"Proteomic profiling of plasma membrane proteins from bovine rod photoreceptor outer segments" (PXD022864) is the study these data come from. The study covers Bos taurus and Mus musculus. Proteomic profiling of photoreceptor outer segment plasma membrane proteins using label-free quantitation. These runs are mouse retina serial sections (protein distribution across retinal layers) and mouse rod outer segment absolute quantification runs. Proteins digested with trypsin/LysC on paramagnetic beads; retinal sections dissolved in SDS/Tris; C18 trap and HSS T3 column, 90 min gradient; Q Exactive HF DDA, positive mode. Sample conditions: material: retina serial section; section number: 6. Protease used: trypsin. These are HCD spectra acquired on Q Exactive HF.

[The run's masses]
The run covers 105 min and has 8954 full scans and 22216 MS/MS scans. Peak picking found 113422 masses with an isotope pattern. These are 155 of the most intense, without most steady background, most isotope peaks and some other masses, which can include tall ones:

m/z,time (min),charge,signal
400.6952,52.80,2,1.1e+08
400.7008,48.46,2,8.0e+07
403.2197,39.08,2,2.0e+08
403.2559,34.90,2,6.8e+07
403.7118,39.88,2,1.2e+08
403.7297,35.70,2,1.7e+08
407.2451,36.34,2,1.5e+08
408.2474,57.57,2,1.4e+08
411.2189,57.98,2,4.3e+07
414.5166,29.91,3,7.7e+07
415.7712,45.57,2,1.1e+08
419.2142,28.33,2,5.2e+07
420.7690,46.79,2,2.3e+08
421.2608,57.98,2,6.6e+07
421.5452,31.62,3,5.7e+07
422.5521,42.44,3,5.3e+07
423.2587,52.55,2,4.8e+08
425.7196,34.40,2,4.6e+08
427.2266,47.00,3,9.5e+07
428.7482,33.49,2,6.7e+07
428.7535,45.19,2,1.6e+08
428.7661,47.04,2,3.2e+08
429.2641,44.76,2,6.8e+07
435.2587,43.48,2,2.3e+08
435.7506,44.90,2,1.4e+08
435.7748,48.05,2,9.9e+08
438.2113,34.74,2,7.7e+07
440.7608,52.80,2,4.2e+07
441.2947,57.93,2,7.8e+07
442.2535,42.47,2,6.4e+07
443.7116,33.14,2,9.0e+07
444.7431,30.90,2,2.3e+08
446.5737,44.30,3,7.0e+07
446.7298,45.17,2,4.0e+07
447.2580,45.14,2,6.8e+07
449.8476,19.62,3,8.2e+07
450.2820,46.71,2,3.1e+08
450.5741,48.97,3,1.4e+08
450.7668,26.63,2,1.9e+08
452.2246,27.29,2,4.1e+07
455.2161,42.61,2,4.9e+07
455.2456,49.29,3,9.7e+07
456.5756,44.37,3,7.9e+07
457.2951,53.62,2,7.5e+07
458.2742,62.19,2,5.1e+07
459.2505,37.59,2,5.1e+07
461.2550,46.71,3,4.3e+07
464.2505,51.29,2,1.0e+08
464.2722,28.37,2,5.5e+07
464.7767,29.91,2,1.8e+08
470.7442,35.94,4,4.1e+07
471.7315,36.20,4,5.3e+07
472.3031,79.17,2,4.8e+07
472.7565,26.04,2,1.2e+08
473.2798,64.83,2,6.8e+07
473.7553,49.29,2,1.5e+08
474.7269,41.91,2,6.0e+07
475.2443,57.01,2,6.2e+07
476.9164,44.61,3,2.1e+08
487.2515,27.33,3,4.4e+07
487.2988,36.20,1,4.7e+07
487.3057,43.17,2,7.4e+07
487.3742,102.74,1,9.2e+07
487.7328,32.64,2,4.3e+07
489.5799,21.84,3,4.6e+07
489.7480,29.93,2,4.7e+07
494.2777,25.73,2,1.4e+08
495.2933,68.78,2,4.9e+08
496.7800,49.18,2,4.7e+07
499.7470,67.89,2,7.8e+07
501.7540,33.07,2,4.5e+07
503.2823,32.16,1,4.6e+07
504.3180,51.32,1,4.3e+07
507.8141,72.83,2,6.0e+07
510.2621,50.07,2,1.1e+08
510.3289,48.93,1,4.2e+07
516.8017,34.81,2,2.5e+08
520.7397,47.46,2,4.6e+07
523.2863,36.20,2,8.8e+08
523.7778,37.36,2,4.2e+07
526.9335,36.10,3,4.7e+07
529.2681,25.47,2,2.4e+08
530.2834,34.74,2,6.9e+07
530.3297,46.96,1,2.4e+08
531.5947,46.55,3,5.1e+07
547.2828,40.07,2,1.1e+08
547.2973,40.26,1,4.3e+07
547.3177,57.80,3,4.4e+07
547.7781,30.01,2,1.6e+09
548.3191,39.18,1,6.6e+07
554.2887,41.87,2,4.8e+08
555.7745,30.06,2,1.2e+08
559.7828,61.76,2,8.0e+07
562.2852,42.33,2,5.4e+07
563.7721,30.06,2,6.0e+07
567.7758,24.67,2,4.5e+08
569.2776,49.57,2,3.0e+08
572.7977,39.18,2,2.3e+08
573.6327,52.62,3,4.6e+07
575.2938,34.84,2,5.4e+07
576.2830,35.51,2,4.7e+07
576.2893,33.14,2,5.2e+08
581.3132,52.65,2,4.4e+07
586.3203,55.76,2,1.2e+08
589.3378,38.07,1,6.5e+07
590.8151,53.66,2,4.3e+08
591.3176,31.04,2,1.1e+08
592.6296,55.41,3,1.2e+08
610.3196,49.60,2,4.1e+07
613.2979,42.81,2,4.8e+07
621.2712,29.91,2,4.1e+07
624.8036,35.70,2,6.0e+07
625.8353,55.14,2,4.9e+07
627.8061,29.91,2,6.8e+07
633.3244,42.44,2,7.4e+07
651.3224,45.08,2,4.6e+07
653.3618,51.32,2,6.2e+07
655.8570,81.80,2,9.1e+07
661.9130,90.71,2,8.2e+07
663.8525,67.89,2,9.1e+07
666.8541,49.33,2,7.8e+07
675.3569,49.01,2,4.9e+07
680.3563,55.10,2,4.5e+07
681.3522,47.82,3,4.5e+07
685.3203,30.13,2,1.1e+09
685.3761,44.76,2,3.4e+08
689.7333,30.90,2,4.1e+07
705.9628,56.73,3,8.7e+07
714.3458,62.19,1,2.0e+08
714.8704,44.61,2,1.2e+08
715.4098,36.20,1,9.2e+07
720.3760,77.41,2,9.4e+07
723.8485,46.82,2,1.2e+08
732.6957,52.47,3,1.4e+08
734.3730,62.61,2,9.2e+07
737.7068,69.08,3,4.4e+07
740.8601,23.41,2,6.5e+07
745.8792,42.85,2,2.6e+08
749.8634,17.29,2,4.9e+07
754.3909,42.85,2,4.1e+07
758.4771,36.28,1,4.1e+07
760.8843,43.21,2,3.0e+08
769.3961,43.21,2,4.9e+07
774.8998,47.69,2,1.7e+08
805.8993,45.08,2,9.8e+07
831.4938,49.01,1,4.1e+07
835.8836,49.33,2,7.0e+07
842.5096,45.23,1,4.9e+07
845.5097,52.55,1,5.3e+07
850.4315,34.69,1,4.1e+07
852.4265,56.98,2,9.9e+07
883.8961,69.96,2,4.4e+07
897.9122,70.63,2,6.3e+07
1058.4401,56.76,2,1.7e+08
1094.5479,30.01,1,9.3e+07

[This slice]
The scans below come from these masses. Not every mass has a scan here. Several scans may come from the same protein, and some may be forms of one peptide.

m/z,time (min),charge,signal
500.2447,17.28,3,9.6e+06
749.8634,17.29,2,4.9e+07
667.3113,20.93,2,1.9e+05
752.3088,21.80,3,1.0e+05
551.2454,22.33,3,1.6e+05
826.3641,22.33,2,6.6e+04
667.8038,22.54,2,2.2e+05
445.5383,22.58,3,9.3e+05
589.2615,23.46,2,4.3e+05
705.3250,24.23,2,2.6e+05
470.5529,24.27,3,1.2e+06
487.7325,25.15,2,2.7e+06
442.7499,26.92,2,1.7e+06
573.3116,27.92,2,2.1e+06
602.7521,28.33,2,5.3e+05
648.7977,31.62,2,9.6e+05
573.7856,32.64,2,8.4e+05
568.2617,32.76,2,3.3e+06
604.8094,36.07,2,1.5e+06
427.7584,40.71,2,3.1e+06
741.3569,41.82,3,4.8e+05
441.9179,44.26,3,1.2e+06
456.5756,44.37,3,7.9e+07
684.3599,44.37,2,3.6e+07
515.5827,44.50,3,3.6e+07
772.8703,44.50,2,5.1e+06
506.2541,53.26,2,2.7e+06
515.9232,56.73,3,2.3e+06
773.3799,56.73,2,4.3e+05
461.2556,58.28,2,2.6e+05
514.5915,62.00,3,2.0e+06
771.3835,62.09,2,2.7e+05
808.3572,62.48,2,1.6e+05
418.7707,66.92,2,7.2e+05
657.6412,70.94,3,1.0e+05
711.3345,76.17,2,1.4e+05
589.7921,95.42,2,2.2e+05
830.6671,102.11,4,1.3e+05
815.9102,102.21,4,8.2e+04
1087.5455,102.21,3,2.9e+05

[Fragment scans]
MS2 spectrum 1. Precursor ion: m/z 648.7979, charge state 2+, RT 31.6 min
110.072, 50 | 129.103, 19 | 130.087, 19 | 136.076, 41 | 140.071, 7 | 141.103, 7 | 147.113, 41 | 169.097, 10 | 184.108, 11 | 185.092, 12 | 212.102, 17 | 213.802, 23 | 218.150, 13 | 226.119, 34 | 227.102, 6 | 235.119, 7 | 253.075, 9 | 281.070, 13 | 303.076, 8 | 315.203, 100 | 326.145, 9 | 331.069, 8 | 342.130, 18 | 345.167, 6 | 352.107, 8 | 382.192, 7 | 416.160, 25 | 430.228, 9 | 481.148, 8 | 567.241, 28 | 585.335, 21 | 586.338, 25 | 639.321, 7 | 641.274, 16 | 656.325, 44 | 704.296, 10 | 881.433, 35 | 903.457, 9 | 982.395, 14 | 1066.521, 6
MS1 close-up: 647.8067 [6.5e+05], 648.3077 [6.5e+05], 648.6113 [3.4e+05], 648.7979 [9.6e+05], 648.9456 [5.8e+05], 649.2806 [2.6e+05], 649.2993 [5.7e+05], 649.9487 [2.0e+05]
Peak labels: nothing assigned
Ranked matches: no peptide assigned

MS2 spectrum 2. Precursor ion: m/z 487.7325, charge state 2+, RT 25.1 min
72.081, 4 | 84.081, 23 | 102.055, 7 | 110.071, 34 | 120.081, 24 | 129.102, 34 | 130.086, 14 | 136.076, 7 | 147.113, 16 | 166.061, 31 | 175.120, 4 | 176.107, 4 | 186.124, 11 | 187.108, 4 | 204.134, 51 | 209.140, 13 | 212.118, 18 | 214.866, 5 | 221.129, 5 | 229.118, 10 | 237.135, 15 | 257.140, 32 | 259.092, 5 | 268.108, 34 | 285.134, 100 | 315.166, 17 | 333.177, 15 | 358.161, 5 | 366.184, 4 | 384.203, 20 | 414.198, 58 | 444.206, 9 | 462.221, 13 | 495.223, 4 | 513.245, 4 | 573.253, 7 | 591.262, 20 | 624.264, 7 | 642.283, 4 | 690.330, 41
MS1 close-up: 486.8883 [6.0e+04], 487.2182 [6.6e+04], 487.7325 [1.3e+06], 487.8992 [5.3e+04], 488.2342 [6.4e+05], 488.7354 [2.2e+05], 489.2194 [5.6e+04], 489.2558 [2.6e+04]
Peak labels: 147.113: y1; 204.134: y2; 333.177: y3; 462.221: y4; 591.262: y5; 690.330: y6; 414.198: y7^2+; 285.134: b2; 384.203: b3; 513.245: b4; 642.283: b5; 129.102: y1-18; 130.086: y1-17; 186.124: y2-18; 187.108: y2-17; 315.166: y3-18; 444.206: y4-18; 573.253: y5-18; 257.140: a2; 209.140: HV-28 internal; 229.118: VE internal; 237.135: HV internal; 259.092: EE internal; 358.161: VEE internal; 495.223: HVEE internal; 72.081: Imm-V; 84.081: Imm-K-17; 102.055: Imm-E; 110.071: Imm-H; 120.081: Imm-F
Ranked matches:
#1 FHVEEEGK 0.99

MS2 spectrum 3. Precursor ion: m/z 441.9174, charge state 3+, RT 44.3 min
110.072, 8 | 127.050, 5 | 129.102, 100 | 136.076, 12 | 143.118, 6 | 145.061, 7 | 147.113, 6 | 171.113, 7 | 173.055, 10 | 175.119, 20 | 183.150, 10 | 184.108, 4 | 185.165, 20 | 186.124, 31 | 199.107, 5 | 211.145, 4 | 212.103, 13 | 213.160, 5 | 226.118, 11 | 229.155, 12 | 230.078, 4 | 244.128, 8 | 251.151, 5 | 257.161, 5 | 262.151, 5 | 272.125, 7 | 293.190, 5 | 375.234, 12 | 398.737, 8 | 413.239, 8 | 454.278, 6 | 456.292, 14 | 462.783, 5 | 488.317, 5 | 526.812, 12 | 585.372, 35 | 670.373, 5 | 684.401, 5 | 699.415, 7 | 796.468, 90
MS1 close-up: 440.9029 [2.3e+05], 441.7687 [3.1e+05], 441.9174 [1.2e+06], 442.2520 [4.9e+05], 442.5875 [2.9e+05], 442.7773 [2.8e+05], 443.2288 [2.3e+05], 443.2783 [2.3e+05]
Peak labels: 175.119: y1; 262.151: y2; 375.234: y3; 488.317: y4; 585.372: y5; 293.190: y5^2+; 699.415: y6; 796.468: y7; 398.737: y7^2+; 462.783: y8^2+; 526.812: y10^2+; 173.055: b2; 272.125: b3; 454.278: y8-17^2+; 145.061: a2; 244.128: a3; 143.118: VA-28 internal; 171.113: VA internal; 183.150: PL-28 internal; 184.108: PN-28 internal; 186.124: GK internal; 211.145: PL internal; 212.103: PN internal; 257.161: AGK internal
Ranked matches:
#1 DGVAGKPNPLLSR 0.99

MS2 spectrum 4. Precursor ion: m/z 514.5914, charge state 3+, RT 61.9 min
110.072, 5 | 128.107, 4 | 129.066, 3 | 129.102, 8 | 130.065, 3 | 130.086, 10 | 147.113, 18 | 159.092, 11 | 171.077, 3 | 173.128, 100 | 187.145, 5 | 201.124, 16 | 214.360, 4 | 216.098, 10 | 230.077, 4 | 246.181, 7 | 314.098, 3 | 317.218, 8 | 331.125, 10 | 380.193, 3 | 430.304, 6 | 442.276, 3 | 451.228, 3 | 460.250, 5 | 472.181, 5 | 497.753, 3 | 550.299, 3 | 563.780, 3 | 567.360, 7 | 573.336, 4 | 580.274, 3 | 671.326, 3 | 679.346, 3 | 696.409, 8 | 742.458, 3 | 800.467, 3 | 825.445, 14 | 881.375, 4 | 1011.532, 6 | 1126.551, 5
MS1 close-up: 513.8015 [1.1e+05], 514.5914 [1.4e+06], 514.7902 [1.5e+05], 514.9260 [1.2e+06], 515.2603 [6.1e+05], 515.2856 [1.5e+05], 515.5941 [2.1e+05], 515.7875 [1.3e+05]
Peak labels: 147.113: y1; 246.181: y2; 317.218: y3; 430.304: y4; 567.360: y5; 696.409: y6; 825.445: y7; 1011.532: y8; 1126.551: y9; 563.780: y9^2+; 671.326: y11^2+; 201.124: b2; 129.102: y1-18; 130.086: y1-17; 497.753: y8-17^2+; 173.128: a2; 216.098: TN internal; 230.077: ND internal; 331.125: TND internal; 380.193: EHL internal; 451.228: EHLA internal; 110.072: Imm-H; 159.092: Imm-W
Ranked matches:
#1 SLTNDWEEHLAVK 0.99

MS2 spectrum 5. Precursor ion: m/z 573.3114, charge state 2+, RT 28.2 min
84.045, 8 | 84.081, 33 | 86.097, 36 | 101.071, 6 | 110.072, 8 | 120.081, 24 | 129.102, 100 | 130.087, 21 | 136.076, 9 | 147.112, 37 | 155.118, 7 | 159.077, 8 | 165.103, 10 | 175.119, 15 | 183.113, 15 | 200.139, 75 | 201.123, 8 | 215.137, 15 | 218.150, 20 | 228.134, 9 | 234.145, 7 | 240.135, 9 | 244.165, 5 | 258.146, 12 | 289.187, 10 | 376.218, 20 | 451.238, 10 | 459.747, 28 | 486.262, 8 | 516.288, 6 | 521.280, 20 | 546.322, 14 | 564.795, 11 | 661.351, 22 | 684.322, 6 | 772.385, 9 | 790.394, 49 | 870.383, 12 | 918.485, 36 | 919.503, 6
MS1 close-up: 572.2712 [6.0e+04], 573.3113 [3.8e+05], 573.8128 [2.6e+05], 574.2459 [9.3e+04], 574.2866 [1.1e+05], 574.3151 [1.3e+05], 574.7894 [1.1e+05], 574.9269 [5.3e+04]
Peak labels: 147.112: y1; 218.150: y2; 289.187: y3; 376.218: y4; 546.322: y6; 661.351: y7; 790.394: y8; 918.485: y9; 459.747: y9^2+; 516.288: y10^2+; 228.134: b2; 129.102: y1-18; 130.087: y1-17; 201.123: y2-17; 772.385: y8-18; 451.238: y9-17^2+; 200.139: a2; 564.795: precursor-17^2+; 159.077: SA internal; 240.135: KE-18 internal; 258.146: KE internal; 84.045: Imm-E-18; 84.081: Imm-K-17; 86.097: Imm-L/I
Ranked matches:
#1 NLKEDGISAAK 0.99

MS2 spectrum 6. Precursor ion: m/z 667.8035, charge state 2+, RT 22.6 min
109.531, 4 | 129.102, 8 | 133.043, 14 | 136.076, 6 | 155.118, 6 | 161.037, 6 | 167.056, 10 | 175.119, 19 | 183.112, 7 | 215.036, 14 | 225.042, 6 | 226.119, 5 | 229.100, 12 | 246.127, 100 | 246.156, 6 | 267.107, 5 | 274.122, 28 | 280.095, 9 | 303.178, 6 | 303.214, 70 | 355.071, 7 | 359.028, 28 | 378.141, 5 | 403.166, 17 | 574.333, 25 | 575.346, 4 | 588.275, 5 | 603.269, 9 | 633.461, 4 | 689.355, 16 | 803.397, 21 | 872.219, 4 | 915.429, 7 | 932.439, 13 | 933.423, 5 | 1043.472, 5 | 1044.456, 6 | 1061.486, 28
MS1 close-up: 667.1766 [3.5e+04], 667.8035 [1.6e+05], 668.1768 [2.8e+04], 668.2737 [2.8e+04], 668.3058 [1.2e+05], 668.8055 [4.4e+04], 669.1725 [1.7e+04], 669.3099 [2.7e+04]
Peak labels: 175.119: y1; 303.214: y2; 574.333: y5; 689.355: y6; 803.397: y7; 932.439: y8; 1061.486: y9; 274.122: b2; 403.166: b3; 915.429: y8-17; 1043.472: y9-18; 1044.456: y9-17; 133.043: a1; 246.127: a2
Ranked matches:
#1 C(+57.02)LEENN(+0.98)GVDKR 0.85
#2 C(+57.02)IEENN(+0.98)GVDKR 0.10
Mass alone cannot separate the I and L versions.

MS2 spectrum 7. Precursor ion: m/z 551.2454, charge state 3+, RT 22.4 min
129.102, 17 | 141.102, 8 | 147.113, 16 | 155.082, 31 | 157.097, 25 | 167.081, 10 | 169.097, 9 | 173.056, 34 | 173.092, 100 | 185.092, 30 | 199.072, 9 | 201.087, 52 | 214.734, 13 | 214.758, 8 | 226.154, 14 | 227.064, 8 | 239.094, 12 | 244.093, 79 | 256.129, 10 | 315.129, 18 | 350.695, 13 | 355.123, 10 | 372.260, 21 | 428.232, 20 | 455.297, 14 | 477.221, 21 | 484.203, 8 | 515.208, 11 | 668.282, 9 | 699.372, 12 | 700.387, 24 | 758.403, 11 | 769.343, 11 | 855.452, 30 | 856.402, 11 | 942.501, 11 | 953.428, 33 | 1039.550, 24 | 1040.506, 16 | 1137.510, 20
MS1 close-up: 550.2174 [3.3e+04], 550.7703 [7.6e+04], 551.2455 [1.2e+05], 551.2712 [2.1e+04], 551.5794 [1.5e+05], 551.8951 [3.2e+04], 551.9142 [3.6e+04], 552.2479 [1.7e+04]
Peak labels: 147.113: y1; 372.260: y3; 769.343: y6; 953.428: y8; 477.221: y8^2+; 1137.510: y10; 201.087: b2; 515.208: b6; 129.102: y1-18; 455.297: y4-98; 758.403: y7-98; 855.452: y8-98; 428.232: y8-98^2+; 942.501: y9-98; 1039.550: y10-98; 355.123: b4-18; 173.092: a2; 141.102: AP-28 internal; 157.097: PS-28 internal; 167.081: PS-18 internal; 169.097: AP internal; 173.056: DG internal; 185.092: PS internal; 226.154: PK internal; 244.093: DGA internal; 256.129: APS internal; 315.129: DGAA internal
Ranked matches:
#1 AEDGAAPSPSSET(+79.97)PKK 0.95

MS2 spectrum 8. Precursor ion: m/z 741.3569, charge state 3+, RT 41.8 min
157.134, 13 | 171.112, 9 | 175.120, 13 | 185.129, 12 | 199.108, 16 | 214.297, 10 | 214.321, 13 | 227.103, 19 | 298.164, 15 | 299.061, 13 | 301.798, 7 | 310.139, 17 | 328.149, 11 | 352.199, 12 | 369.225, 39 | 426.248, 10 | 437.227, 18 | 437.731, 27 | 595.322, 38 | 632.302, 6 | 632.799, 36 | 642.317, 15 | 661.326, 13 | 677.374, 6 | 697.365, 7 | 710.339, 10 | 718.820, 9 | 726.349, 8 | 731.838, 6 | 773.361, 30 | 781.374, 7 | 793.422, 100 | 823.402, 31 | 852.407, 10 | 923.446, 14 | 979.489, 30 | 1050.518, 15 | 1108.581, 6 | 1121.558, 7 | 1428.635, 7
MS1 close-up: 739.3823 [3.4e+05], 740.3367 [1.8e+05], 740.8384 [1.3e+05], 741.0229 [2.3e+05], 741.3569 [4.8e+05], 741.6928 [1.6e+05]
Peak labels: 175.120: y1; 369.225: y3; 595.322: y5; 298.164: y5^2+; 793.422: y7; 979.489: y9; 1050.518: y10; 1121.558: y11; 642.317: b6; 773.361: b7; 1428.635: b14; 352.199: y3-17; 781.374: y15-18^2+; 852.407: b8-18; 171.112: PT-28 internal; 199.108: PT internal; 227.103: PE internal; 310.139: PET-18 internal; 328.149: PET internal
Ranked matches:
#1 KEQAGQMPETAAGEPTPEPPR via the M+1 peak 0.90

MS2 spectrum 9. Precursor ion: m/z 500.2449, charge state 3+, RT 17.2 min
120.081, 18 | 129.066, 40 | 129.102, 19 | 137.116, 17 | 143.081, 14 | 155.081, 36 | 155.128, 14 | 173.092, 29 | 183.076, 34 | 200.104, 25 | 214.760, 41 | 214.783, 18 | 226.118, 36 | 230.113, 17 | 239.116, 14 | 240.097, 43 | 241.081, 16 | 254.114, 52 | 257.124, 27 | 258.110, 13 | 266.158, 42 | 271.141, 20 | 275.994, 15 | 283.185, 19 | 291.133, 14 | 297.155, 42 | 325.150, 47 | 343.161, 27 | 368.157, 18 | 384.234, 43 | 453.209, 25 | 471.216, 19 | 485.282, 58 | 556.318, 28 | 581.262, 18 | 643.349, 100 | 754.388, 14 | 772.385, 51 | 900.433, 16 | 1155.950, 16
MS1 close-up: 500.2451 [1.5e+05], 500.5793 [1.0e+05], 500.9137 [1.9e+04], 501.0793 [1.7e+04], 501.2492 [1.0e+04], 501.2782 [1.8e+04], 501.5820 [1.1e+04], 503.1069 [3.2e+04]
Peak labels: 155.128: y1; 283.185: y2; 384.234: y3; 485.282: y4; 556.318: y5; 643.349: y6; 772.385: y7; 343.161: b4; 471.216: b5; 137.116: y1-18; 266.158: y2-17; 754.388: y7-18; 183.076: b2-18; 254.114: b3-18; 325.150: b4-18; 453.209: b5-18; 581.262: b6-18; 173.092: a2; 143.081: AA internal; 200.104: AQ internal; 230.113: TQ internal; 240.097: QE-18 internal; 257.124: QQ internal; 258.110: QE internal; 271.141: AAQ internal
Ranked matches:
#1 EAAAQQQESATTQK(+8.01) 0.99

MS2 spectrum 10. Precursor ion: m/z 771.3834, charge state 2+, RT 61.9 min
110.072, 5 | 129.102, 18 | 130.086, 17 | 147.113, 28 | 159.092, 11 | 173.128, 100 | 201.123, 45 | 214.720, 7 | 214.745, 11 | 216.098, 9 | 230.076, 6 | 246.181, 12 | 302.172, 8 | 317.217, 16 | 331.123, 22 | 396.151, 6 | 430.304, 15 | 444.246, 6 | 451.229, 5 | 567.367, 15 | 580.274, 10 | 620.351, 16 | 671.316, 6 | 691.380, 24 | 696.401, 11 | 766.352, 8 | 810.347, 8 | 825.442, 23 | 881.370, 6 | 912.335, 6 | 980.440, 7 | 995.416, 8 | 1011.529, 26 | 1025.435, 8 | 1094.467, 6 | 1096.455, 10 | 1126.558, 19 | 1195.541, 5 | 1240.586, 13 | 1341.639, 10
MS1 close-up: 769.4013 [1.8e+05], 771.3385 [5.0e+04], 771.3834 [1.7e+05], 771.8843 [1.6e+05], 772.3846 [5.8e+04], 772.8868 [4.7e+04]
The same neutral mass as scan 4, at another charge and at about the same time. Recurring here: scan 4's y3, y4, y5, y6, y7, y8, y9 and y11^2+.
Peak labels: 147.113: y1; 246.181: y2; 317.217: y3; 430.304: y4; 567.367: y5; 696.401: y6; 825.442: y7; 1011.529: y8; 1126.558: y9; 1240.586: y10; 1341.639: y11; 671.316: y11^2+; 201.123: b2; 302.172: b3; 129.102: y1-18; 130.086: y1-17; 1094.467: b9-18; 173.128: a2; 216.098: TN internal; 230.076: ND internal; 331.123: TND internal; 396.151: EEH internal; 451.229: EHLA internal; 110.072: Imm-H; 159.092: Imm-W
Ranked matches:
#1 SLTNDWEEHLAVK 0.99

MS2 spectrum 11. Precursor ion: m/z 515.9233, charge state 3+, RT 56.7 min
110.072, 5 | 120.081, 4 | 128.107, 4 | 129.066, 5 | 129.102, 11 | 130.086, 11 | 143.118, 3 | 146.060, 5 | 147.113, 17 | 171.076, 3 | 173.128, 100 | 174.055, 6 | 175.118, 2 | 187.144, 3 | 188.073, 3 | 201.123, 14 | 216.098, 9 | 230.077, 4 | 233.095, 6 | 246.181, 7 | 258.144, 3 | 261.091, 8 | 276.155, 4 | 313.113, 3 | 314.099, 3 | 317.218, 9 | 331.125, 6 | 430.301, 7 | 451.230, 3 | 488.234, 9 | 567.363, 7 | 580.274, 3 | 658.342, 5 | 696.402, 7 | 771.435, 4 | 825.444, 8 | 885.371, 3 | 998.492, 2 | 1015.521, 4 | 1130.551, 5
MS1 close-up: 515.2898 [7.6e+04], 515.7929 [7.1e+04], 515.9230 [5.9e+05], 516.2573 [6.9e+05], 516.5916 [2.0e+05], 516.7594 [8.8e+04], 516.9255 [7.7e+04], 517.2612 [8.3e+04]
Compared with scan 4, this peptide measures about 4.00 Da heavier. Recurring here: scan 4's b2, y1, y2, y3, y4, y5, y6 and y7. Shifted by that mass: that scan's y8 to 1015.521, y9 to 1130.551.
Peak labels: 147.113: y1; 246.181: y2; 317.218: y3; 430.301: y4; 567.363: y5; 696.402: y6; 825.444: y7; 1015.521: y8; 1130.551: y9; 201.123: b2; 129.102: y1-18; 130.086: y1-17; 998.492: y8-17; 173.128: a2; 216.098: TN internal; 230.077: ND internal; 313.113: TND-18 internal; 331.125: TND internal; 451.230: EHLA internal; 110.072: Imm-H
Ranked matches:
#1 SLTNDW(+3.99)EEHLAVK 0.90

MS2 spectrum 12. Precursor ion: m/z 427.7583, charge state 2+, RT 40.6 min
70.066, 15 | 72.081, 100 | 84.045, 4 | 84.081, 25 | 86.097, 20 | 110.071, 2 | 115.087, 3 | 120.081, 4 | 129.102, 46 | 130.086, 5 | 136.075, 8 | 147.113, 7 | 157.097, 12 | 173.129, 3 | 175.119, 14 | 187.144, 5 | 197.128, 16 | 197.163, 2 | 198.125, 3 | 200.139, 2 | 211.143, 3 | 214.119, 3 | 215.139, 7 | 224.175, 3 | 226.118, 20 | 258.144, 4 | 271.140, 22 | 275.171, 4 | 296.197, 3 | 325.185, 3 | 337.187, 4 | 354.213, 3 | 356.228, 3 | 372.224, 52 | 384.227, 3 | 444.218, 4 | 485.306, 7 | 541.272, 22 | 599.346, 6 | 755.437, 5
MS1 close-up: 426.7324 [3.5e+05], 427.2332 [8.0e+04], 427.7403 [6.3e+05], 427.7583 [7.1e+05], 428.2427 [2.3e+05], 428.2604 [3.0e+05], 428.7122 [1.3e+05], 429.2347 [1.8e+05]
Peak labels: 147.113: y1; 275.171: y2; 372.224: y3; 485.306: y4; 599.346: y5; 755.437: y7; 157.097: b2; 130.086: y1-17; 258.144: y2-17; 354.213: y3-18; 129.102: a2; 198.125: PQ-28 internal; 211.143: LP internal; 214.119: VN internal; 226.118: PQ internal; 271.140: GVN internal; 325.185: NLP internal; 70.066: Imm-P; 72.081: Imm-V; 84.045: Imm-Q-17; 84.081: Imm-K-17; 86.097: Imm-L/I
Ranked matches:
#1 VGVNLPQK 0.99

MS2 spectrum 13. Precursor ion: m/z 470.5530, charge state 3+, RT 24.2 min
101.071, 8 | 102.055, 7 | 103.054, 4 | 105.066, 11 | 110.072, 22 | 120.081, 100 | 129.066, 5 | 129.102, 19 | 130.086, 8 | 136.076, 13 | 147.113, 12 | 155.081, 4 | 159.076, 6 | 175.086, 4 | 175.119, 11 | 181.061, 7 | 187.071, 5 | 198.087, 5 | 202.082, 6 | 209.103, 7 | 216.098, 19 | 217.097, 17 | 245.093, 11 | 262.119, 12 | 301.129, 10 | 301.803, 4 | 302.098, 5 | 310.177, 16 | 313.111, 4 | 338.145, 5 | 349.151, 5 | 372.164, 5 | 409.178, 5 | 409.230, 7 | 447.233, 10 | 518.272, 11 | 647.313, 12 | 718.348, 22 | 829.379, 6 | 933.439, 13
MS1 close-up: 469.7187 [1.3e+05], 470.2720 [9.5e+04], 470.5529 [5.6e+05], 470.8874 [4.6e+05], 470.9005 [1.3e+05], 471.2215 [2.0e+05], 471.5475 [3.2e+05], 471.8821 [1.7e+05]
Peak labels: 147.113: y1; 310.177: y2; 447.233: y3; 518.272: y4; 647.313: y5; 718.348: y6; 933.439: y8; 262.119: b2; 349.151: b3; 129.102: y1-18; 130.086: y1-17; 829.379: y7-17; 245.093: b2-17; 198.087: SQ-18 internal; 202.082: NS internal; 209.103: AH internal; 216.098: SQ internal; 301.129: HY internal; 338.145: EAH internal; 372.164: AHY internal; 101.071: Imm-Q; 102.055: Imm-E; 110.072: Imm-H; 120.081: Imm-F; 136.076: Imm-Y
Ranked matches:
#1 FNSQSQAEAHYK 0.99

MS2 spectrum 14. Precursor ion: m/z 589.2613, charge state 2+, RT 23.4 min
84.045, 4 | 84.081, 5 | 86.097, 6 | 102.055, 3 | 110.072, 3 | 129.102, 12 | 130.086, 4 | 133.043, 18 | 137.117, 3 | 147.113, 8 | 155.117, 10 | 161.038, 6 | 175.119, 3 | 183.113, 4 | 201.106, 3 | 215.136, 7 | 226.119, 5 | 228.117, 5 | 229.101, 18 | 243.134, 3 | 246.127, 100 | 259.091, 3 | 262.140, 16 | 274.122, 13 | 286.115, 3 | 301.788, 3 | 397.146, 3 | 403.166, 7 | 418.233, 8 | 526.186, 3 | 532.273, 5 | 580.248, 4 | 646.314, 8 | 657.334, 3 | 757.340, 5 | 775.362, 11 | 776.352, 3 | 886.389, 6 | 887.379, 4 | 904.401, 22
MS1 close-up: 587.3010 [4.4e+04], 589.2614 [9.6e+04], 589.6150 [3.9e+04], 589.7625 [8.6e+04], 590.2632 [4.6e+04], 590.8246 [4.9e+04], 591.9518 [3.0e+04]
Compared with scan 6, this peptide measures about 157.08 Da lighter. Shared peaks include scan 6's b2 and b3. Shifted by that mass: that scan's y6 to 532.273 (y5 here), y7 to 646.314 (y6 here), y8 to 775.362 (y7 here), y9 to 904.401 (y8 here).
Peak labels: 147.113: y1; 262.140: y2; 418.233: y4; 532.273: y5; 646.314: y6; 775.362: y7; 904.401: y8; 274.122: b2; 403.166: b3; 129.102: y1-18; 130.086: y1-17; 886.389: y8-18; 887.379: y8-17; 133.043: a1; 246.127: a2; 243.134: LE internal; 259.091: EE internal; 286.115: NNG internal; 84.045: Imm-E-18; 84.081: Imm-K-17; 86.097: Imm-L/I; 102.055: Imm-E
Ranked matches:
#1 C(+57.02)LEENNGVDK 0.80
#2 C(+57.02)IEENNGVDK 0.15
Mass alone cannot separate the I and L versions.

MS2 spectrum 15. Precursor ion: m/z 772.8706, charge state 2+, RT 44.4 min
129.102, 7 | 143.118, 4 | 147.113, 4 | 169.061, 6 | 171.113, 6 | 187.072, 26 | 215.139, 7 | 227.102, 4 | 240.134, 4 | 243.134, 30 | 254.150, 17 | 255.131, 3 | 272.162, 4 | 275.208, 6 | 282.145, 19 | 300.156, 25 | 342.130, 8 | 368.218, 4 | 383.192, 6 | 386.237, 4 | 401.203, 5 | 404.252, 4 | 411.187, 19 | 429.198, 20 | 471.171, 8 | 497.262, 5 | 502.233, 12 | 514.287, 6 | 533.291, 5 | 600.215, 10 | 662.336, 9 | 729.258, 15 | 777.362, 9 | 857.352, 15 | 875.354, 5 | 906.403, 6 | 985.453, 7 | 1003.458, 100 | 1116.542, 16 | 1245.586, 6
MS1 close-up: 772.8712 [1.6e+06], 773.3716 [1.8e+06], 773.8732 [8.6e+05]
Peak labels: 147.113: y1; 275.208: y2; 404.252: y3; 533.291: y4; 662.336: y5; 777.362: y6; 906.403: y7; 1003.458: y8; 502.233: y8^2+; 1116.542: y9; 1245.586: y10; 187.072: b2; 300.156: b3; 429.198: b4; 129.102: y1-18; 386.237: y3-18; 985.453: y8-18; 169.061: b2-18; 282.145: b3-18; 411.187: b4-18; 272.162: a3; 401.203: a4; 143.118: GL-28 internal; 171.113: GL internal; 215.139: LE-28 internal; 227.102: PE internal; 243.134: LE internal; 342.130: PED internal; 471.171: PEDE internal; 600.215: PEDEE internal; 729.258: PEDEEE internal
Ranked matches:
#1 EGLELPEDEEEKK 0.99

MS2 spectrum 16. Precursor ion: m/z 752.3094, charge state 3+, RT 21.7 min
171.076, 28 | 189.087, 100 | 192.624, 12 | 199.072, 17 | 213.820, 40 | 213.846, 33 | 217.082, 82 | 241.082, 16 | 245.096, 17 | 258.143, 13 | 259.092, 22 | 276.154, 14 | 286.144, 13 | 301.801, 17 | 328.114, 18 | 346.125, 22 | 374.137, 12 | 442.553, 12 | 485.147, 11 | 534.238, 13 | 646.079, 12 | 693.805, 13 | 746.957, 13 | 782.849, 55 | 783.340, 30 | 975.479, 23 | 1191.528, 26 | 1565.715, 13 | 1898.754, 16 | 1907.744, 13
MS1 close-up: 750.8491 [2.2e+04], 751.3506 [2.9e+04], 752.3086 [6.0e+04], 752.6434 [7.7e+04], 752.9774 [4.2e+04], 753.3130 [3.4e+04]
Peak labels: 276.154: y2; 534.238: y4; 975.479: y8; 1191.528: y10; 782.849: y13^2+; 217.082: b2; 346.125: b3; 258.143: y2-18; 199.072: b2-18; 328.114: b3-18; 189.087: a2; 241.082: EE-18 internal; 245.096: PM(+15.99) internal; 259.092: EE internal; 374.137: EPM(+15.99) internal
Ranked matches:
#1 SEESEEPM(+15.99)ETDQNAKEEEK 0.90

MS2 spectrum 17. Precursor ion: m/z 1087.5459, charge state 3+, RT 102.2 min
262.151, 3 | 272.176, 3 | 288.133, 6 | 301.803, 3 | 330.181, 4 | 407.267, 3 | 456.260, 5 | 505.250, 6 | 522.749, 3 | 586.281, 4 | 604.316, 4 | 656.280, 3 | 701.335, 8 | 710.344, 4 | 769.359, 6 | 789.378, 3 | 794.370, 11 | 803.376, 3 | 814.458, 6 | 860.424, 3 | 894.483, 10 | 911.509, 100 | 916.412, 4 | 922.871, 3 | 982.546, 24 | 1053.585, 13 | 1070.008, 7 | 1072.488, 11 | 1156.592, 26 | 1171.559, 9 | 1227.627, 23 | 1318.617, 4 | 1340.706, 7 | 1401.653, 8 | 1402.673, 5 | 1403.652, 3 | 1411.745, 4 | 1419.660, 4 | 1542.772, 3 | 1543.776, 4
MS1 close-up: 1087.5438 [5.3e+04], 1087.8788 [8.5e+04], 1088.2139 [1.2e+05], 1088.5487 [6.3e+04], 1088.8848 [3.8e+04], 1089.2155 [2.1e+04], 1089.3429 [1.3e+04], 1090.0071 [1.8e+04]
Peak labels: 262.151: y2; 505.250: y4; 604.316: y5; 814.458: y7; 911.509: y8; 456.260: y8^2+; 982.546: y9; 1053.585: y10; 1156.592: y11; 1227.627: y12; 1340.706: y13; 1411.745: y14; 1542.772: y15; 656.280: b6; 769.359: b7; 916.412: b8; 1072.488: b10; 1171.559: b11; 586.281: b11^2+; 1318.617: b12; 1419.660: b13; 710.344: b13^2+; 803.376: b14^2+; 1543.776: b29^2+; 894.483: y8-17; 1401.653: b13-18; 1402.673: b13-17; 701.335: b13-18^2+; 794.370: b14-18^2+; 288.133: TW internal; 407.267: PPLV internal
Ranked matches:
#1 FGENHAIM(+15.99)GVVFTWIMALACAAPPLVGWSR 0.99

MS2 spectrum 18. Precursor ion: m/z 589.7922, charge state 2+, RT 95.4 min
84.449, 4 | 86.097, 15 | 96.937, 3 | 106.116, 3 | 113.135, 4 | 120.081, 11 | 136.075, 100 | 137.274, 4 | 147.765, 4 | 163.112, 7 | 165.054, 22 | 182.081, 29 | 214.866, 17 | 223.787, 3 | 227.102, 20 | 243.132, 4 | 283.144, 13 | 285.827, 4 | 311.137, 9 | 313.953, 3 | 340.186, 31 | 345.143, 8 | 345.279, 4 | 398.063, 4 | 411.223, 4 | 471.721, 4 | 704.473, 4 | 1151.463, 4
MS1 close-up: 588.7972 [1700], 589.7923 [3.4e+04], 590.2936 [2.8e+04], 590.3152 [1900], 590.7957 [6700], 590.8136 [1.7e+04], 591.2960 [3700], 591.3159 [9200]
Peak labels: nothing assigned
Ranked matches: none found

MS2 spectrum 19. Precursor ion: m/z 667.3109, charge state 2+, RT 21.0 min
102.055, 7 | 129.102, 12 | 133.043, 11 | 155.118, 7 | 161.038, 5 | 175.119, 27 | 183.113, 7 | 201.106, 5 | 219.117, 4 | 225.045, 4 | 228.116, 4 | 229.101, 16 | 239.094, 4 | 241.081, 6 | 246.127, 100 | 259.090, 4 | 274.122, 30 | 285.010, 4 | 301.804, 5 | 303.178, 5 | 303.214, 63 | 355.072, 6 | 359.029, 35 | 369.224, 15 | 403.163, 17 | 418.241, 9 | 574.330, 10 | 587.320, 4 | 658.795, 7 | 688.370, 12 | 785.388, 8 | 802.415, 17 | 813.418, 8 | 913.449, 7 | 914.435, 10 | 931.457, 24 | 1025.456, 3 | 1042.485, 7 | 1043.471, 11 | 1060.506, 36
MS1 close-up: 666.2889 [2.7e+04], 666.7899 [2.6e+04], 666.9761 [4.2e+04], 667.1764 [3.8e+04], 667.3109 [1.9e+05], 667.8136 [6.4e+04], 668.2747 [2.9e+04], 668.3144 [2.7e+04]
Relative to scan 6, this peptide measures about 0.99 Da lighter. Shared peaks include scan 6's b2, b3, y1, y2 and y5. Shifted by that mass: scan 6's y6 to 688.370, y7 to 802.415, y8 to 931.457, y9 to 1060.506.
Peak labels: 175.119: y1; 303.214: y2; 418.241: y3; 574.330: y5; 688.370: y6; 802.415: y7; 931.457: y8; 1060.506: y9; 274.122: b2; 403.163: b3; 785.388: y7-17; 913.449: y8-18; 914.435: y8-17; 1042.485: y9-18; 1043.471: y9-17; 133.043: a1; 246.127: a2; 658.795: precursor-17^2+; 241.081: EE-18 internal; 259.090: EE internal; 102.055: Imm-E
Ranked matches:
#1 C(+57.02)LEENNGVDKR 0.80
#2 C(+57.02)IEENNGVDKR 0.15
Mass alone cannot separate the I and L versions.

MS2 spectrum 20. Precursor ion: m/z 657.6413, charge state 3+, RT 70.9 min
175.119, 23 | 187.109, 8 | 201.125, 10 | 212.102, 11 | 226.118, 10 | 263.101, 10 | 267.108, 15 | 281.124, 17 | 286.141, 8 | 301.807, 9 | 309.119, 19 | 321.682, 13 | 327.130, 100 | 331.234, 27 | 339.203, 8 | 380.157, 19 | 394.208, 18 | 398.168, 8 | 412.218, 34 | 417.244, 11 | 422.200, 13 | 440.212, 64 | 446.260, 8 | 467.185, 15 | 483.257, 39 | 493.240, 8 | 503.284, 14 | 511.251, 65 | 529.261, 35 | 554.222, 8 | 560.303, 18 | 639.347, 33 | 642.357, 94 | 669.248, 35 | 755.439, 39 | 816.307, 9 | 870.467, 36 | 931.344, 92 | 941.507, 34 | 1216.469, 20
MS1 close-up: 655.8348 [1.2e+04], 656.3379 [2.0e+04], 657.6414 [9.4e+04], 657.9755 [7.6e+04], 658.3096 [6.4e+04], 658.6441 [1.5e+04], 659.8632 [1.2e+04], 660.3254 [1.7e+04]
Peak labels: 175.119: y1; 417.244: y3; 642.357: y5; 321.682: y5^2+; 755.439: y6; 870.467: y7; 941.507: y8; 267.108: b2; 467.185: b4; 554.222: b5; 669.248: b6; 816.307: b7; 931.344: b8; 1216.469: b11; 226.118: PQ internal; 263.101: DF internal; 286.141: DVA internal; 339.203: LPQ internal
Ranked matches:
#1 HEAESDFDVADLPQLER 0.99

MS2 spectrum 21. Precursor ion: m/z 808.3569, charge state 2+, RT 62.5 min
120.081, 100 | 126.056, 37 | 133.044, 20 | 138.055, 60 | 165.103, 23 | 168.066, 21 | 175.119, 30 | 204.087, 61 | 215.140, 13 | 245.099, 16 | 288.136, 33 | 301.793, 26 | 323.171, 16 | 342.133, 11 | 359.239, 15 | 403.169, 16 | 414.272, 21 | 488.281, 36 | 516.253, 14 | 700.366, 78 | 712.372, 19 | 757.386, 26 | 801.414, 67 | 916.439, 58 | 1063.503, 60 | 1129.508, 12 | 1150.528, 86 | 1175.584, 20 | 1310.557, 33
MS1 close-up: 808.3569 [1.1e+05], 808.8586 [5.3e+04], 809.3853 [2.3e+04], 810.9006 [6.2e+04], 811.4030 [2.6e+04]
Peak labels: 175.119: y1; 359.239: y3; 488.281: y4; 700.366: y6; 801.414: y7; 916.439: y8; 1063.503: y9; 1150.528: y10; 1310.557: y11; 288.136: b3-18; 120.081: Imm-F; 133.044: Imm-C(cam)
Ranked matches:
#1 GTFC(+57.02)SFDTPDEAIR 0.99

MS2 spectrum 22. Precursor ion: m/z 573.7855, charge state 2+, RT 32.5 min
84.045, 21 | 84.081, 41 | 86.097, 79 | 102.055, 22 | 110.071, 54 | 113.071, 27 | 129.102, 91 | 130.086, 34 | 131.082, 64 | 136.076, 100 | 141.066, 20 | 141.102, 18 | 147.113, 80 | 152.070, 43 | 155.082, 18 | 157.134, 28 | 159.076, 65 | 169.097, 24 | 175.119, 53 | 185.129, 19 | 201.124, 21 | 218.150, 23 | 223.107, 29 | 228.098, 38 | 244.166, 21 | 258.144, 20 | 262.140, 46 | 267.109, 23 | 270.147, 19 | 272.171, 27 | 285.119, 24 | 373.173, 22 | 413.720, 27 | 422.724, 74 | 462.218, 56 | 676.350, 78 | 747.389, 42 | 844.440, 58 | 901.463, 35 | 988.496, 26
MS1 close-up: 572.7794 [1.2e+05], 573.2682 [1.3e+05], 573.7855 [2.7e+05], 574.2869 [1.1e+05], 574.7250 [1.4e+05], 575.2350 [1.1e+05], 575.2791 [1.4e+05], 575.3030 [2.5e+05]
Peak labels: 147.113: y1; 262.140: y2; 462.218: y4; 676.350: y6; 747.389: y7; 844.440: y8; 422.724: y8^2+; 901.463: y9; 988.496: y10; 159.076: b2; 129.102: y1-18; 130.086: y1-17; 373.173: y3-18; 413.720: y8-18^2+; 141.066: b2-18; 228.098: b3-18; 285.119: b4-18; 131.082: a2; 141.102: PA-28 internal; 155.082: GP internal; 157.134: LA-28 internal; 169.097: PA internal; 185.129: LA internal; 270.147: PAT internal; 84.045: Imm-E-18; 84.081: Imm-K-17; 86.097: Imm-L/I; 102.055: Imm-E
Ranked matches:
#1 GTSGPATLAEDK 0.99

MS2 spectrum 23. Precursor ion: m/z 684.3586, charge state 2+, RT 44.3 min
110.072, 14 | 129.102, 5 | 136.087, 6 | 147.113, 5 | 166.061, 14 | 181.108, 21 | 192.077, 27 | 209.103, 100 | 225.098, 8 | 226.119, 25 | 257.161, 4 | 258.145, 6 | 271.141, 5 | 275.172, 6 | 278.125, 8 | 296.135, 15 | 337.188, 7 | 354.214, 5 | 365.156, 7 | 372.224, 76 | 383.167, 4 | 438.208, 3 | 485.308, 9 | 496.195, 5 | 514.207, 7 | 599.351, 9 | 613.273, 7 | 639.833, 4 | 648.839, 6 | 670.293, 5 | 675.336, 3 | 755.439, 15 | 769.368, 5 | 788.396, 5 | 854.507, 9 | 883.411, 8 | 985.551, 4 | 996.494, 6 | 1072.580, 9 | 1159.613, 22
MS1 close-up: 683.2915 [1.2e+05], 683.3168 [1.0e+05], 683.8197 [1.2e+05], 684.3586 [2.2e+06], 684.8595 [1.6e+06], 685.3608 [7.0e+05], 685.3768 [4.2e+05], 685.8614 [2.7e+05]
Compared with scan 12, this peptide measures about 513.20 Da heavier. The peaks in common include scan 12's y1, y2, y3, y4, y5 and y7. Moved by the same mass: scan 12's b2 to 670.293 (b7 here).
Peak labels: 147.113: y1; 275.172: y2; 372.224: y3; 485.308: y4; 599.351: y5; 755.439: y7; 854.507: y8; 985.551: y9; 1072.580: y10; 1159.613: y11; 648.839: y12^2+; 209.103: b2; 296.135: b3; 383.167: b4; 514.207: b5; 613.273: b6; 670.293: b7; 769.368: b8; 883.411: b9; 996.494: b10; 129.102: y1-18; 257.161: y2-18; 258.145: y2-17; 354.214: y3-18; 639.833: y12-18^2+; 278.125: b3-18; 365.156: b4-18; 496.195: b5-18; 181.108: a2; 225.098: HS internal; 226.119: PQ internal; 271.141: GVN internal; 110.072: Imm-H
Ranked matches:
#1 AHSSMVGVNLPQK 0.99

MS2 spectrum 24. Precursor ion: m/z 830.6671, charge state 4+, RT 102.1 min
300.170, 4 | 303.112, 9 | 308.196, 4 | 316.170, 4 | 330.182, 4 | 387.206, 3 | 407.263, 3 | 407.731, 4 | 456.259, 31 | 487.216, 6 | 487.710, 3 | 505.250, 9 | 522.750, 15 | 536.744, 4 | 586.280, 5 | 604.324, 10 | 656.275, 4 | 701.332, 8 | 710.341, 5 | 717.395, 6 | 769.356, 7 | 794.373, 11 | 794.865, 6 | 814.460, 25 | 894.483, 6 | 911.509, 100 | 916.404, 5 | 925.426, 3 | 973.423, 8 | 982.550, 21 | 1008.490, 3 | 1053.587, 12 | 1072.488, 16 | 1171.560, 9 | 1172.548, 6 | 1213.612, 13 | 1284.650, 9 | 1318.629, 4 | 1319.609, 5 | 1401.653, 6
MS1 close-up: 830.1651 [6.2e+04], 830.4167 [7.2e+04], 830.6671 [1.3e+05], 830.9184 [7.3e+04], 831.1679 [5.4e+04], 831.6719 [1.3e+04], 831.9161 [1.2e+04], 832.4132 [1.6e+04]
Peak labels: 505.250: y4; 604.324: y5; 717.395: y6; 814.460: y7; 407.731: y7^2+; 911.509: y8; 456.259: y8^2+; 982.550: y9; 1053.587: y10; 1213.612: y11; 1284.650: y12; 656.275: b6; 769.356: b7; 916.404: b8; 973.423: b9; 487.216: b9^2+; 1072.488: b10; 536.744: b10^2+; 1171.560: b11; 586.280: b11^2+; 1318.629: b12; 710.341: b13^2+; 925.426: b16^2+; 894.483: y8-17; 1401.653: b13-18; 701.332: b13-18^2+; 794.373: b14-18^2+; 794.865: b14-17^2+; 1008.490: b18-18^2+; 300.170: WI internal; 303.112: AC(+57.02)A internal; 308.196: PPL internal; 316.170: IMA internal; 387.206: MALA internal; 407.263: PPLV internal
Ranked matches:
#1 FGENHAIM(+15.99)GVVFTWIMALAC(+57.02)AAPPLVGWSR via the M+2 peak 0.99

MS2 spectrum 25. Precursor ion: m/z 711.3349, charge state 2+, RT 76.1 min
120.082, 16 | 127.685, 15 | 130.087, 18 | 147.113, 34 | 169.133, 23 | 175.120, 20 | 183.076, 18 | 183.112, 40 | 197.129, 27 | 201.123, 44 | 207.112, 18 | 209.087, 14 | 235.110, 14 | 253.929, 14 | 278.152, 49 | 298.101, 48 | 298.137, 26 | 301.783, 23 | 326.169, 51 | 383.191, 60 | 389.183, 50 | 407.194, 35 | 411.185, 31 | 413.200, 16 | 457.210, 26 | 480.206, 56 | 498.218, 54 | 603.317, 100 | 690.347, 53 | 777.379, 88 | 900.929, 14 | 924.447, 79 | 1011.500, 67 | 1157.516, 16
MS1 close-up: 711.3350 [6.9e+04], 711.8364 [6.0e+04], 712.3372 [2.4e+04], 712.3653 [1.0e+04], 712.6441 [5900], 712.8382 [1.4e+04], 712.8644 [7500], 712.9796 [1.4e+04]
Peak labels: 147.113: y1; 278.152: y2; 407.194: y3; 603.317: y5; 690.347: y6; 777.379: y7; 924.447: y8; 183.076: b2; 298.101: b3; 411.185: b4; 498.218: b5; 130.087: y1-17; 389.183: y3-18; 480.206: b5-18; 383.191: a4; 169.133: PV-28 internal; 183.112: LS-18 internal; 197.129: PV internal; 201.123: LS internal; 326.169: PVE internal; 413.200: SPVE internal; 457.210: PVEM internal; 120.082: Imm-F
Ranked matches:
#1 (-17.03)-QADLSFSSPVEMK 0.99

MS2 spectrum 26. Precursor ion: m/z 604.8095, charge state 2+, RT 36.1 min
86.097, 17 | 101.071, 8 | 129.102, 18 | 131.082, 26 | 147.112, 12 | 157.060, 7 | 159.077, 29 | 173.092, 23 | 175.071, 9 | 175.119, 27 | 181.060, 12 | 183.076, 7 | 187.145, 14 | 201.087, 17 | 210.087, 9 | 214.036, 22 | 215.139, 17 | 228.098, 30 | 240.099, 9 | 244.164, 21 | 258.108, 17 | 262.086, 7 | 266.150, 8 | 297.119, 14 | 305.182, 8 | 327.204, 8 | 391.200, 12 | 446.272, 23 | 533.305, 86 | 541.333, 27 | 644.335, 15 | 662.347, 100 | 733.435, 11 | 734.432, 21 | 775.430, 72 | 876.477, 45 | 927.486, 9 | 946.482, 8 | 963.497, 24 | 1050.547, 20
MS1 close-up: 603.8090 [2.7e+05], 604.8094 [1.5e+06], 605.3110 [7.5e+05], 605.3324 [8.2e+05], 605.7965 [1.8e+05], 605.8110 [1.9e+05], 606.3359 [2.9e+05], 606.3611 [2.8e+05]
Peak labels: 175.119: y1; 446.272: y4; 533.305: y5; 662.347: y6; 775.430: y7; 876.477: y8; 1050.547: y10; 159.077: b2; 644.335: y6-18; 946.482: y9-17; 228.098: b3-18; 131.082: a2; 157.060: SS-18 internal; 175.071: SS internal; 187.145: TL-28 internal; 215.139: TL internal; 86.097: Imm-L/I
Ranked matches:
#1 ASSSTLESGTLR 0.99

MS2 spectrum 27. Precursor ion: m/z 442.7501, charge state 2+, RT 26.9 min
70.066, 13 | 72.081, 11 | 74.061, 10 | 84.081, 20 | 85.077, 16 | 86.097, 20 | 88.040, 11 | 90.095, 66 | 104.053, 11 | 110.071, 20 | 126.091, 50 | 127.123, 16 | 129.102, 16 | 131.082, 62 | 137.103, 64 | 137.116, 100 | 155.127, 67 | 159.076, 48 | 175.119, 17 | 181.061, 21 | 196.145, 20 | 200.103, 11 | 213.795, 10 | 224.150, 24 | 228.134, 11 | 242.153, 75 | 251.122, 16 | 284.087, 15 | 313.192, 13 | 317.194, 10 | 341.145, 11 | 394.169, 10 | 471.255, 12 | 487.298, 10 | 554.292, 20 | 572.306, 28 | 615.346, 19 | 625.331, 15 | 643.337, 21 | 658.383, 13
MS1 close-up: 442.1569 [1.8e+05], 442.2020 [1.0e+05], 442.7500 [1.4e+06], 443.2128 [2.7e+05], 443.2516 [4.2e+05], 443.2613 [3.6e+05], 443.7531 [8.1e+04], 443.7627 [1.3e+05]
Peak labels: nothing assigned
Ranked matches: unknown

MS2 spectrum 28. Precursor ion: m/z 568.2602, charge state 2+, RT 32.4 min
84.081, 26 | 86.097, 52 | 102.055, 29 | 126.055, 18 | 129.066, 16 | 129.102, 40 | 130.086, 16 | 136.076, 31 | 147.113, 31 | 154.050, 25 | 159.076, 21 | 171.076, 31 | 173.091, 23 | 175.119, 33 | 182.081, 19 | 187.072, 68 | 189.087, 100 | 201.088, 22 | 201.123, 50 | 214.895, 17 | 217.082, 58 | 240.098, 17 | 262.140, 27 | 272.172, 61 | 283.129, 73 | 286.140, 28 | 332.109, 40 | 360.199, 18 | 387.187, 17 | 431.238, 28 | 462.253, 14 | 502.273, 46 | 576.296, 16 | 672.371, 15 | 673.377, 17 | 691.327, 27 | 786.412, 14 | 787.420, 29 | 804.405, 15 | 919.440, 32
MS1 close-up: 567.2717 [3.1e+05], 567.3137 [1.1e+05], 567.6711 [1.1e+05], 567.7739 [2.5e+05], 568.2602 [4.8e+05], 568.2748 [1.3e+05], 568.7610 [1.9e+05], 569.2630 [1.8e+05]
Peak labels: 147.113: y1; 262.140: y2; 462.253: y4; 576.296: y5; 691.327: y6; 804.405: y7; 919.440: y8; 217.082: b2; 332.109: b3; 129.102: y1-18; 130.086: y1-17; 189.087: a2; 84.081: Imm-K-17; 86.097: Imm-L/I; 102.055: Imm-E
Ranked matches:
#1 SEDLDNSIDK 0.99

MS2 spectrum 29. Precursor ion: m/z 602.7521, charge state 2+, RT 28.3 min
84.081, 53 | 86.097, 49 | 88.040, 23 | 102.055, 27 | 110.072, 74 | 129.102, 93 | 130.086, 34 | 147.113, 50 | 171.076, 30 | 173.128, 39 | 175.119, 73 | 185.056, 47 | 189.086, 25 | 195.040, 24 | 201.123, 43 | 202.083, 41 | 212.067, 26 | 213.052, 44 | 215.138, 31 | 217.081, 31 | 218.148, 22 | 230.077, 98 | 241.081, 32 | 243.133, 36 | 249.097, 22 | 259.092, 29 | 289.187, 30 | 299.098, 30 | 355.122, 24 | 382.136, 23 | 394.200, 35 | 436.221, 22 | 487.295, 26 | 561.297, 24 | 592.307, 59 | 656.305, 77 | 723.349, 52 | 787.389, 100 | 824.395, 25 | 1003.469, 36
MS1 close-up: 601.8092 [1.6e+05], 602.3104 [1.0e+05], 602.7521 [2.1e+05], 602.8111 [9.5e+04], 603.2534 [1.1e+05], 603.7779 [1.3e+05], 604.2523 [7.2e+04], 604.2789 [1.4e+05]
Peak labels: 147.113: y1; 218.148: y2; 289.187: y3; 436.221: y4; 656.305: y6; 230.077: b2; 129.102: y1-18; 130.086: y1-17; 201.123: y2-17; 592.307: y6-64; 723.349: y7-64; 824.395: y8-64; 212.067: b2-18; 213.052: b2-17; 299.098: b3-18; 88.040: a1; 202.083: a2; 84.081: Imm-K-17
Ranked matches:
#1 DNSTMGYM(+15.99)AAK 0.99

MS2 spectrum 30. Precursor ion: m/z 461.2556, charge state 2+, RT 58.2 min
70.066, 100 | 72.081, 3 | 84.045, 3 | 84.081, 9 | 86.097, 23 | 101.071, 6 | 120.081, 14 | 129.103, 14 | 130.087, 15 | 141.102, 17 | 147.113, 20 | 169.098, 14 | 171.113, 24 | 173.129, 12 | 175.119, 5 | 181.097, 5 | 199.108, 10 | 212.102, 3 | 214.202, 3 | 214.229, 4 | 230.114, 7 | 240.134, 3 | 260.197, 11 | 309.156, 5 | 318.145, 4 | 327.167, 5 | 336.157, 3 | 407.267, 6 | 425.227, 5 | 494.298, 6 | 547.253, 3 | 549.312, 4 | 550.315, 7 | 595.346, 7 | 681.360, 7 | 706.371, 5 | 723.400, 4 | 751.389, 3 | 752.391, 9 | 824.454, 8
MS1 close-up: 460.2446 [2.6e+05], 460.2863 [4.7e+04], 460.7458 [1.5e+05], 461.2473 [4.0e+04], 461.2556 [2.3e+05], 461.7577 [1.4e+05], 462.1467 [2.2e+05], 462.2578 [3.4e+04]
Peak labels: 147.113: y1; 260.197: y2; 407.267: y3; 494.298: y4; 595.346: y5; 723.400: y6; 824.454: y7; 199.108: b2; 327.167: b3; 129.103: y1-18; 130.087: y1-17; 706.371: y6-17; 181.097: b2-18; 309.156: b3-18; 171.113: a2; 212.102: TQ-18 internal; 230.114: TQ internal; 318.145: TSF-18 internal; 336.157: TSF internal; 70.066: Imm-P; 84.045: Imm-Q-17; 84.081: Imm-K-17; 86.097: Imm-L/I; 101.071: Imm-Q; 120.081: Imm-F
Ranked matches:
#1 PTQTSFLK 0.99

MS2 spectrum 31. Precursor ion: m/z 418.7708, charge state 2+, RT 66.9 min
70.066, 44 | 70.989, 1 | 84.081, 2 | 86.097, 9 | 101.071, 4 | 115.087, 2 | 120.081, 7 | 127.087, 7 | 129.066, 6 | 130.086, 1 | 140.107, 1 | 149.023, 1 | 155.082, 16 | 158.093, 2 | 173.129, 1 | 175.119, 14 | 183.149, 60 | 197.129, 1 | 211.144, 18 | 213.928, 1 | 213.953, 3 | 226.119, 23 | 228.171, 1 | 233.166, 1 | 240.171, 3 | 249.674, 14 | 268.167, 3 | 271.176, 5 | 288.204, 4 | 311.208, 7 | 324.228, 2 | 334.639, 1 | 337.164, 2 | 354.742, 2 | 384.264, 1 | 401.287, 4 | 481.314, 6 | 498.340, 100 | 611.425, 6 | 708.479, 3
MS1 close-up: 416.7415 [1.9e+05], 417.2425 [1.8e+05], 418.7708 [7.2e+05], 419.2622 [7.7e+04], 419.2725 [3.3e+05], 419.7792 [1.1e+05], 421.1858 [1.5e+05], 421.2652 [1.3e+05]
Peak labels: 175.119: y1; 288.204: y2; 401.287: y3; 498.340: y4; 249.674: y4^2+; 611.425: y5; 708.479: y6; 354.742: y6^2+; 129.066: b2; 226.119: b3; 158.093: y1-17; 271.176: y2-17; 384.264: y3-17; 481.314: y4-17; 101.071: a2; 127.087: GP-28 internal; 155.082: GP internal; 183.149: PL-28 internal; 211.144: PL internal; 268.167: GPL internal; 324.228: LPL internal; 70.066: Imm-P; 86.097: Imm-L/I
Ranked matches:
#1 AGPLPLLR 0.99

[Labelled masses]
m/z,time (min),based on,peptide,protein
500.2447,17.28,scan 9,EAAAQQQESATTQK(+8.01),Rho
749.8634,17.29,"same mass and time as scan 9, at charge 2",EAAAQQQESATTQK(+8.01),Rho
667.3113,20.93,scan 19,C(+57.02)LEENNGVDKR (I or L uncertain),Slc1a3 (or a close relative)
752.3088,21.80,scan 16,SEESEEPM(+15.99)ETDQNAKEEEK,Hspa4
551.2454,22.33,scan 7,AEDGAAPSPSSET(+79.97)PKK,Marcks
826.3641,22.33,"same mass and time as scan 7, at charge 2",AEDGAAPSPSSET(+79.97)PKK,Marcks
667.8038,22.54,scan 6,C(+57.02)LEENN(+0.98)GVDKR,Slc1a3 (or a close relative)
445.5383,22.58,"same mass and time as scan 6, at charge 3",C(+57.02)LEENN(+0.98)GVDKR,Slc1a3 (or a close relative)
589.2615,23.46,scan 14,C(+57.02)LEENNGVDK (I or L uncertain),Slc1a3 (or a close relative)
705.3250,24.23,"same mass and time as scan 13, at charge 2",FNSQSQAEAHYK,Znf385a
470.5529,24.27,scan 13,FNSQSQAEAHYK,Znf385a
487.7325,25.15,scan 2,FHVEEEGK,Pgk1 (or a close relative)
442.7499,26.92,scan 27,unknown,-
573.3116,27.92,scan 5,NLKEDGISAAK,Gnao1
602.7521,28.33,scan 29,DNSTMGYM(+15.99)AAK,Hsp90aa1
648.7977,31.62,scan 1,unknown,-
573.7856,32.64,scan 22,GTSGPATLAEDK,Tub
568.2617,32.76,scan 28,SEDLDNSIDK,Smc3
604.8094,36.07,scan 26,ASSSTLESGTLR,Tub
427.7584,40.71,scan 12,VGVNLPQK,Pgk1 (or a close relative)
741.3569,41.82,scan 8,KEQAGQMPETAAGEPTPEPPR via the M+1 peak,Eif4g3
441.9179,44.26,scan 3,DGVAGKPNPLLSR,Znf385a
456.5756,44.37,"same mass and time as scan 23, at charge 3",AHSSMVGVNLPQK,Pgk1
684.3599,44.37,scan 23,AHSSMVGVNLPQK,Pgk1
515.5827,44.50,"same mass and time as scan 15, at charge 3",EGLELPEDEEEKK,Hsp90aa1 (or a close relative)
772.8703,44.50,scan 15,EGLELPEDEEEKK,Hsp90aa1 (or a close relative)
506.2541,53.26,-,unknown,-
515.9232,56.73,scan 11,SLTNDW(+3.99)EEHLAVK,Hsp90aa1
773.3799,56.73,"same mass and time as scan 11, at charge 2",SLTNDW(+3.99)EEHLAVK,Hsp90aa1
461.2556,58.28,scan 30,PTQTSFLK,Ndrg2
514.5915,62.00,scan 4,SLTNDWEEHLAVK,Hsp90aa1
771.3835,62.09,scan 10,SLTNDWEEHLAVK,Hsp90aa1
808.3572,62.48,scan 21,GTFC(+57.02)SFDTPDEAIR,Abat
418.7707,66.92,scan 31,AGPLPLLR,Znf385a
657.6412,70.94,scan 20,HEAESDFDVADLPQLER,Rgs9bp
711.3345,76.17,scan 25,(-17.03)-QADLSFSSPVEMK,Hnrnpc
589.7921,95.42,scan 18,unknown,-
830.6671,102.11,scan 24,FGENHAIM(+15.99)GVVFTWIMALAC(+57.02)AAPPLVGWSR via the M+2 peak,Rho
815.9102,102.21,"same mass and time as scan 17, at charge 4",FGENHAIM(+15.99)GVVFTWIMALACAAPPLVGWSR,Rho
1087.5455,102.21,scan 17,FGENHAIM(+15.99)GVVFTWIMALACAAPPLVGWSR,Rho

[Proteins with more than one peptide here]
- Scans 2, 12 and 23: 3 peptides of Phosphoglycerate kinase 1 (Pgk1, P09411). These scans cover residues 124-131 and 172-184 of its 417 residues. 2 of the peptides could also come from a close relative.
- Scans 3, 13 and 31: 3 peptides of Zinc finger protein 385A (Znf385a, Q8VD12). These scans cover residues 9-16, 83-94 and 287-299 of its 386 residues.
- Scans 4, 10, 11, 15 and 29: 3 peptides of Heat shock protein HSP 90-alpha (Hsp90aa1, P07901). These scans cover residues 316-328, 548-560 and 622-632 of its 733 residues. 1 of the peptides could also come from a close relative.
- Scans 6, 14 and 19: 2 peptides of Excitatory amino acid transporter 1 (Slc1a3, P56564). These scans cover residues 375-385 of its 543 residues. Each could also come from a close relative.
- Scans 9, 17 and 24: 2 peptides of Rhodopsin (Rho, P15409). These scans cover residues 148-177 and 232-245 of its 348 residues.
- Scans 22 and 26: 2 peptides of Tubby protein (Tub, P50586). These scans cover residues 133-144 and 352-363 of its 505 residues.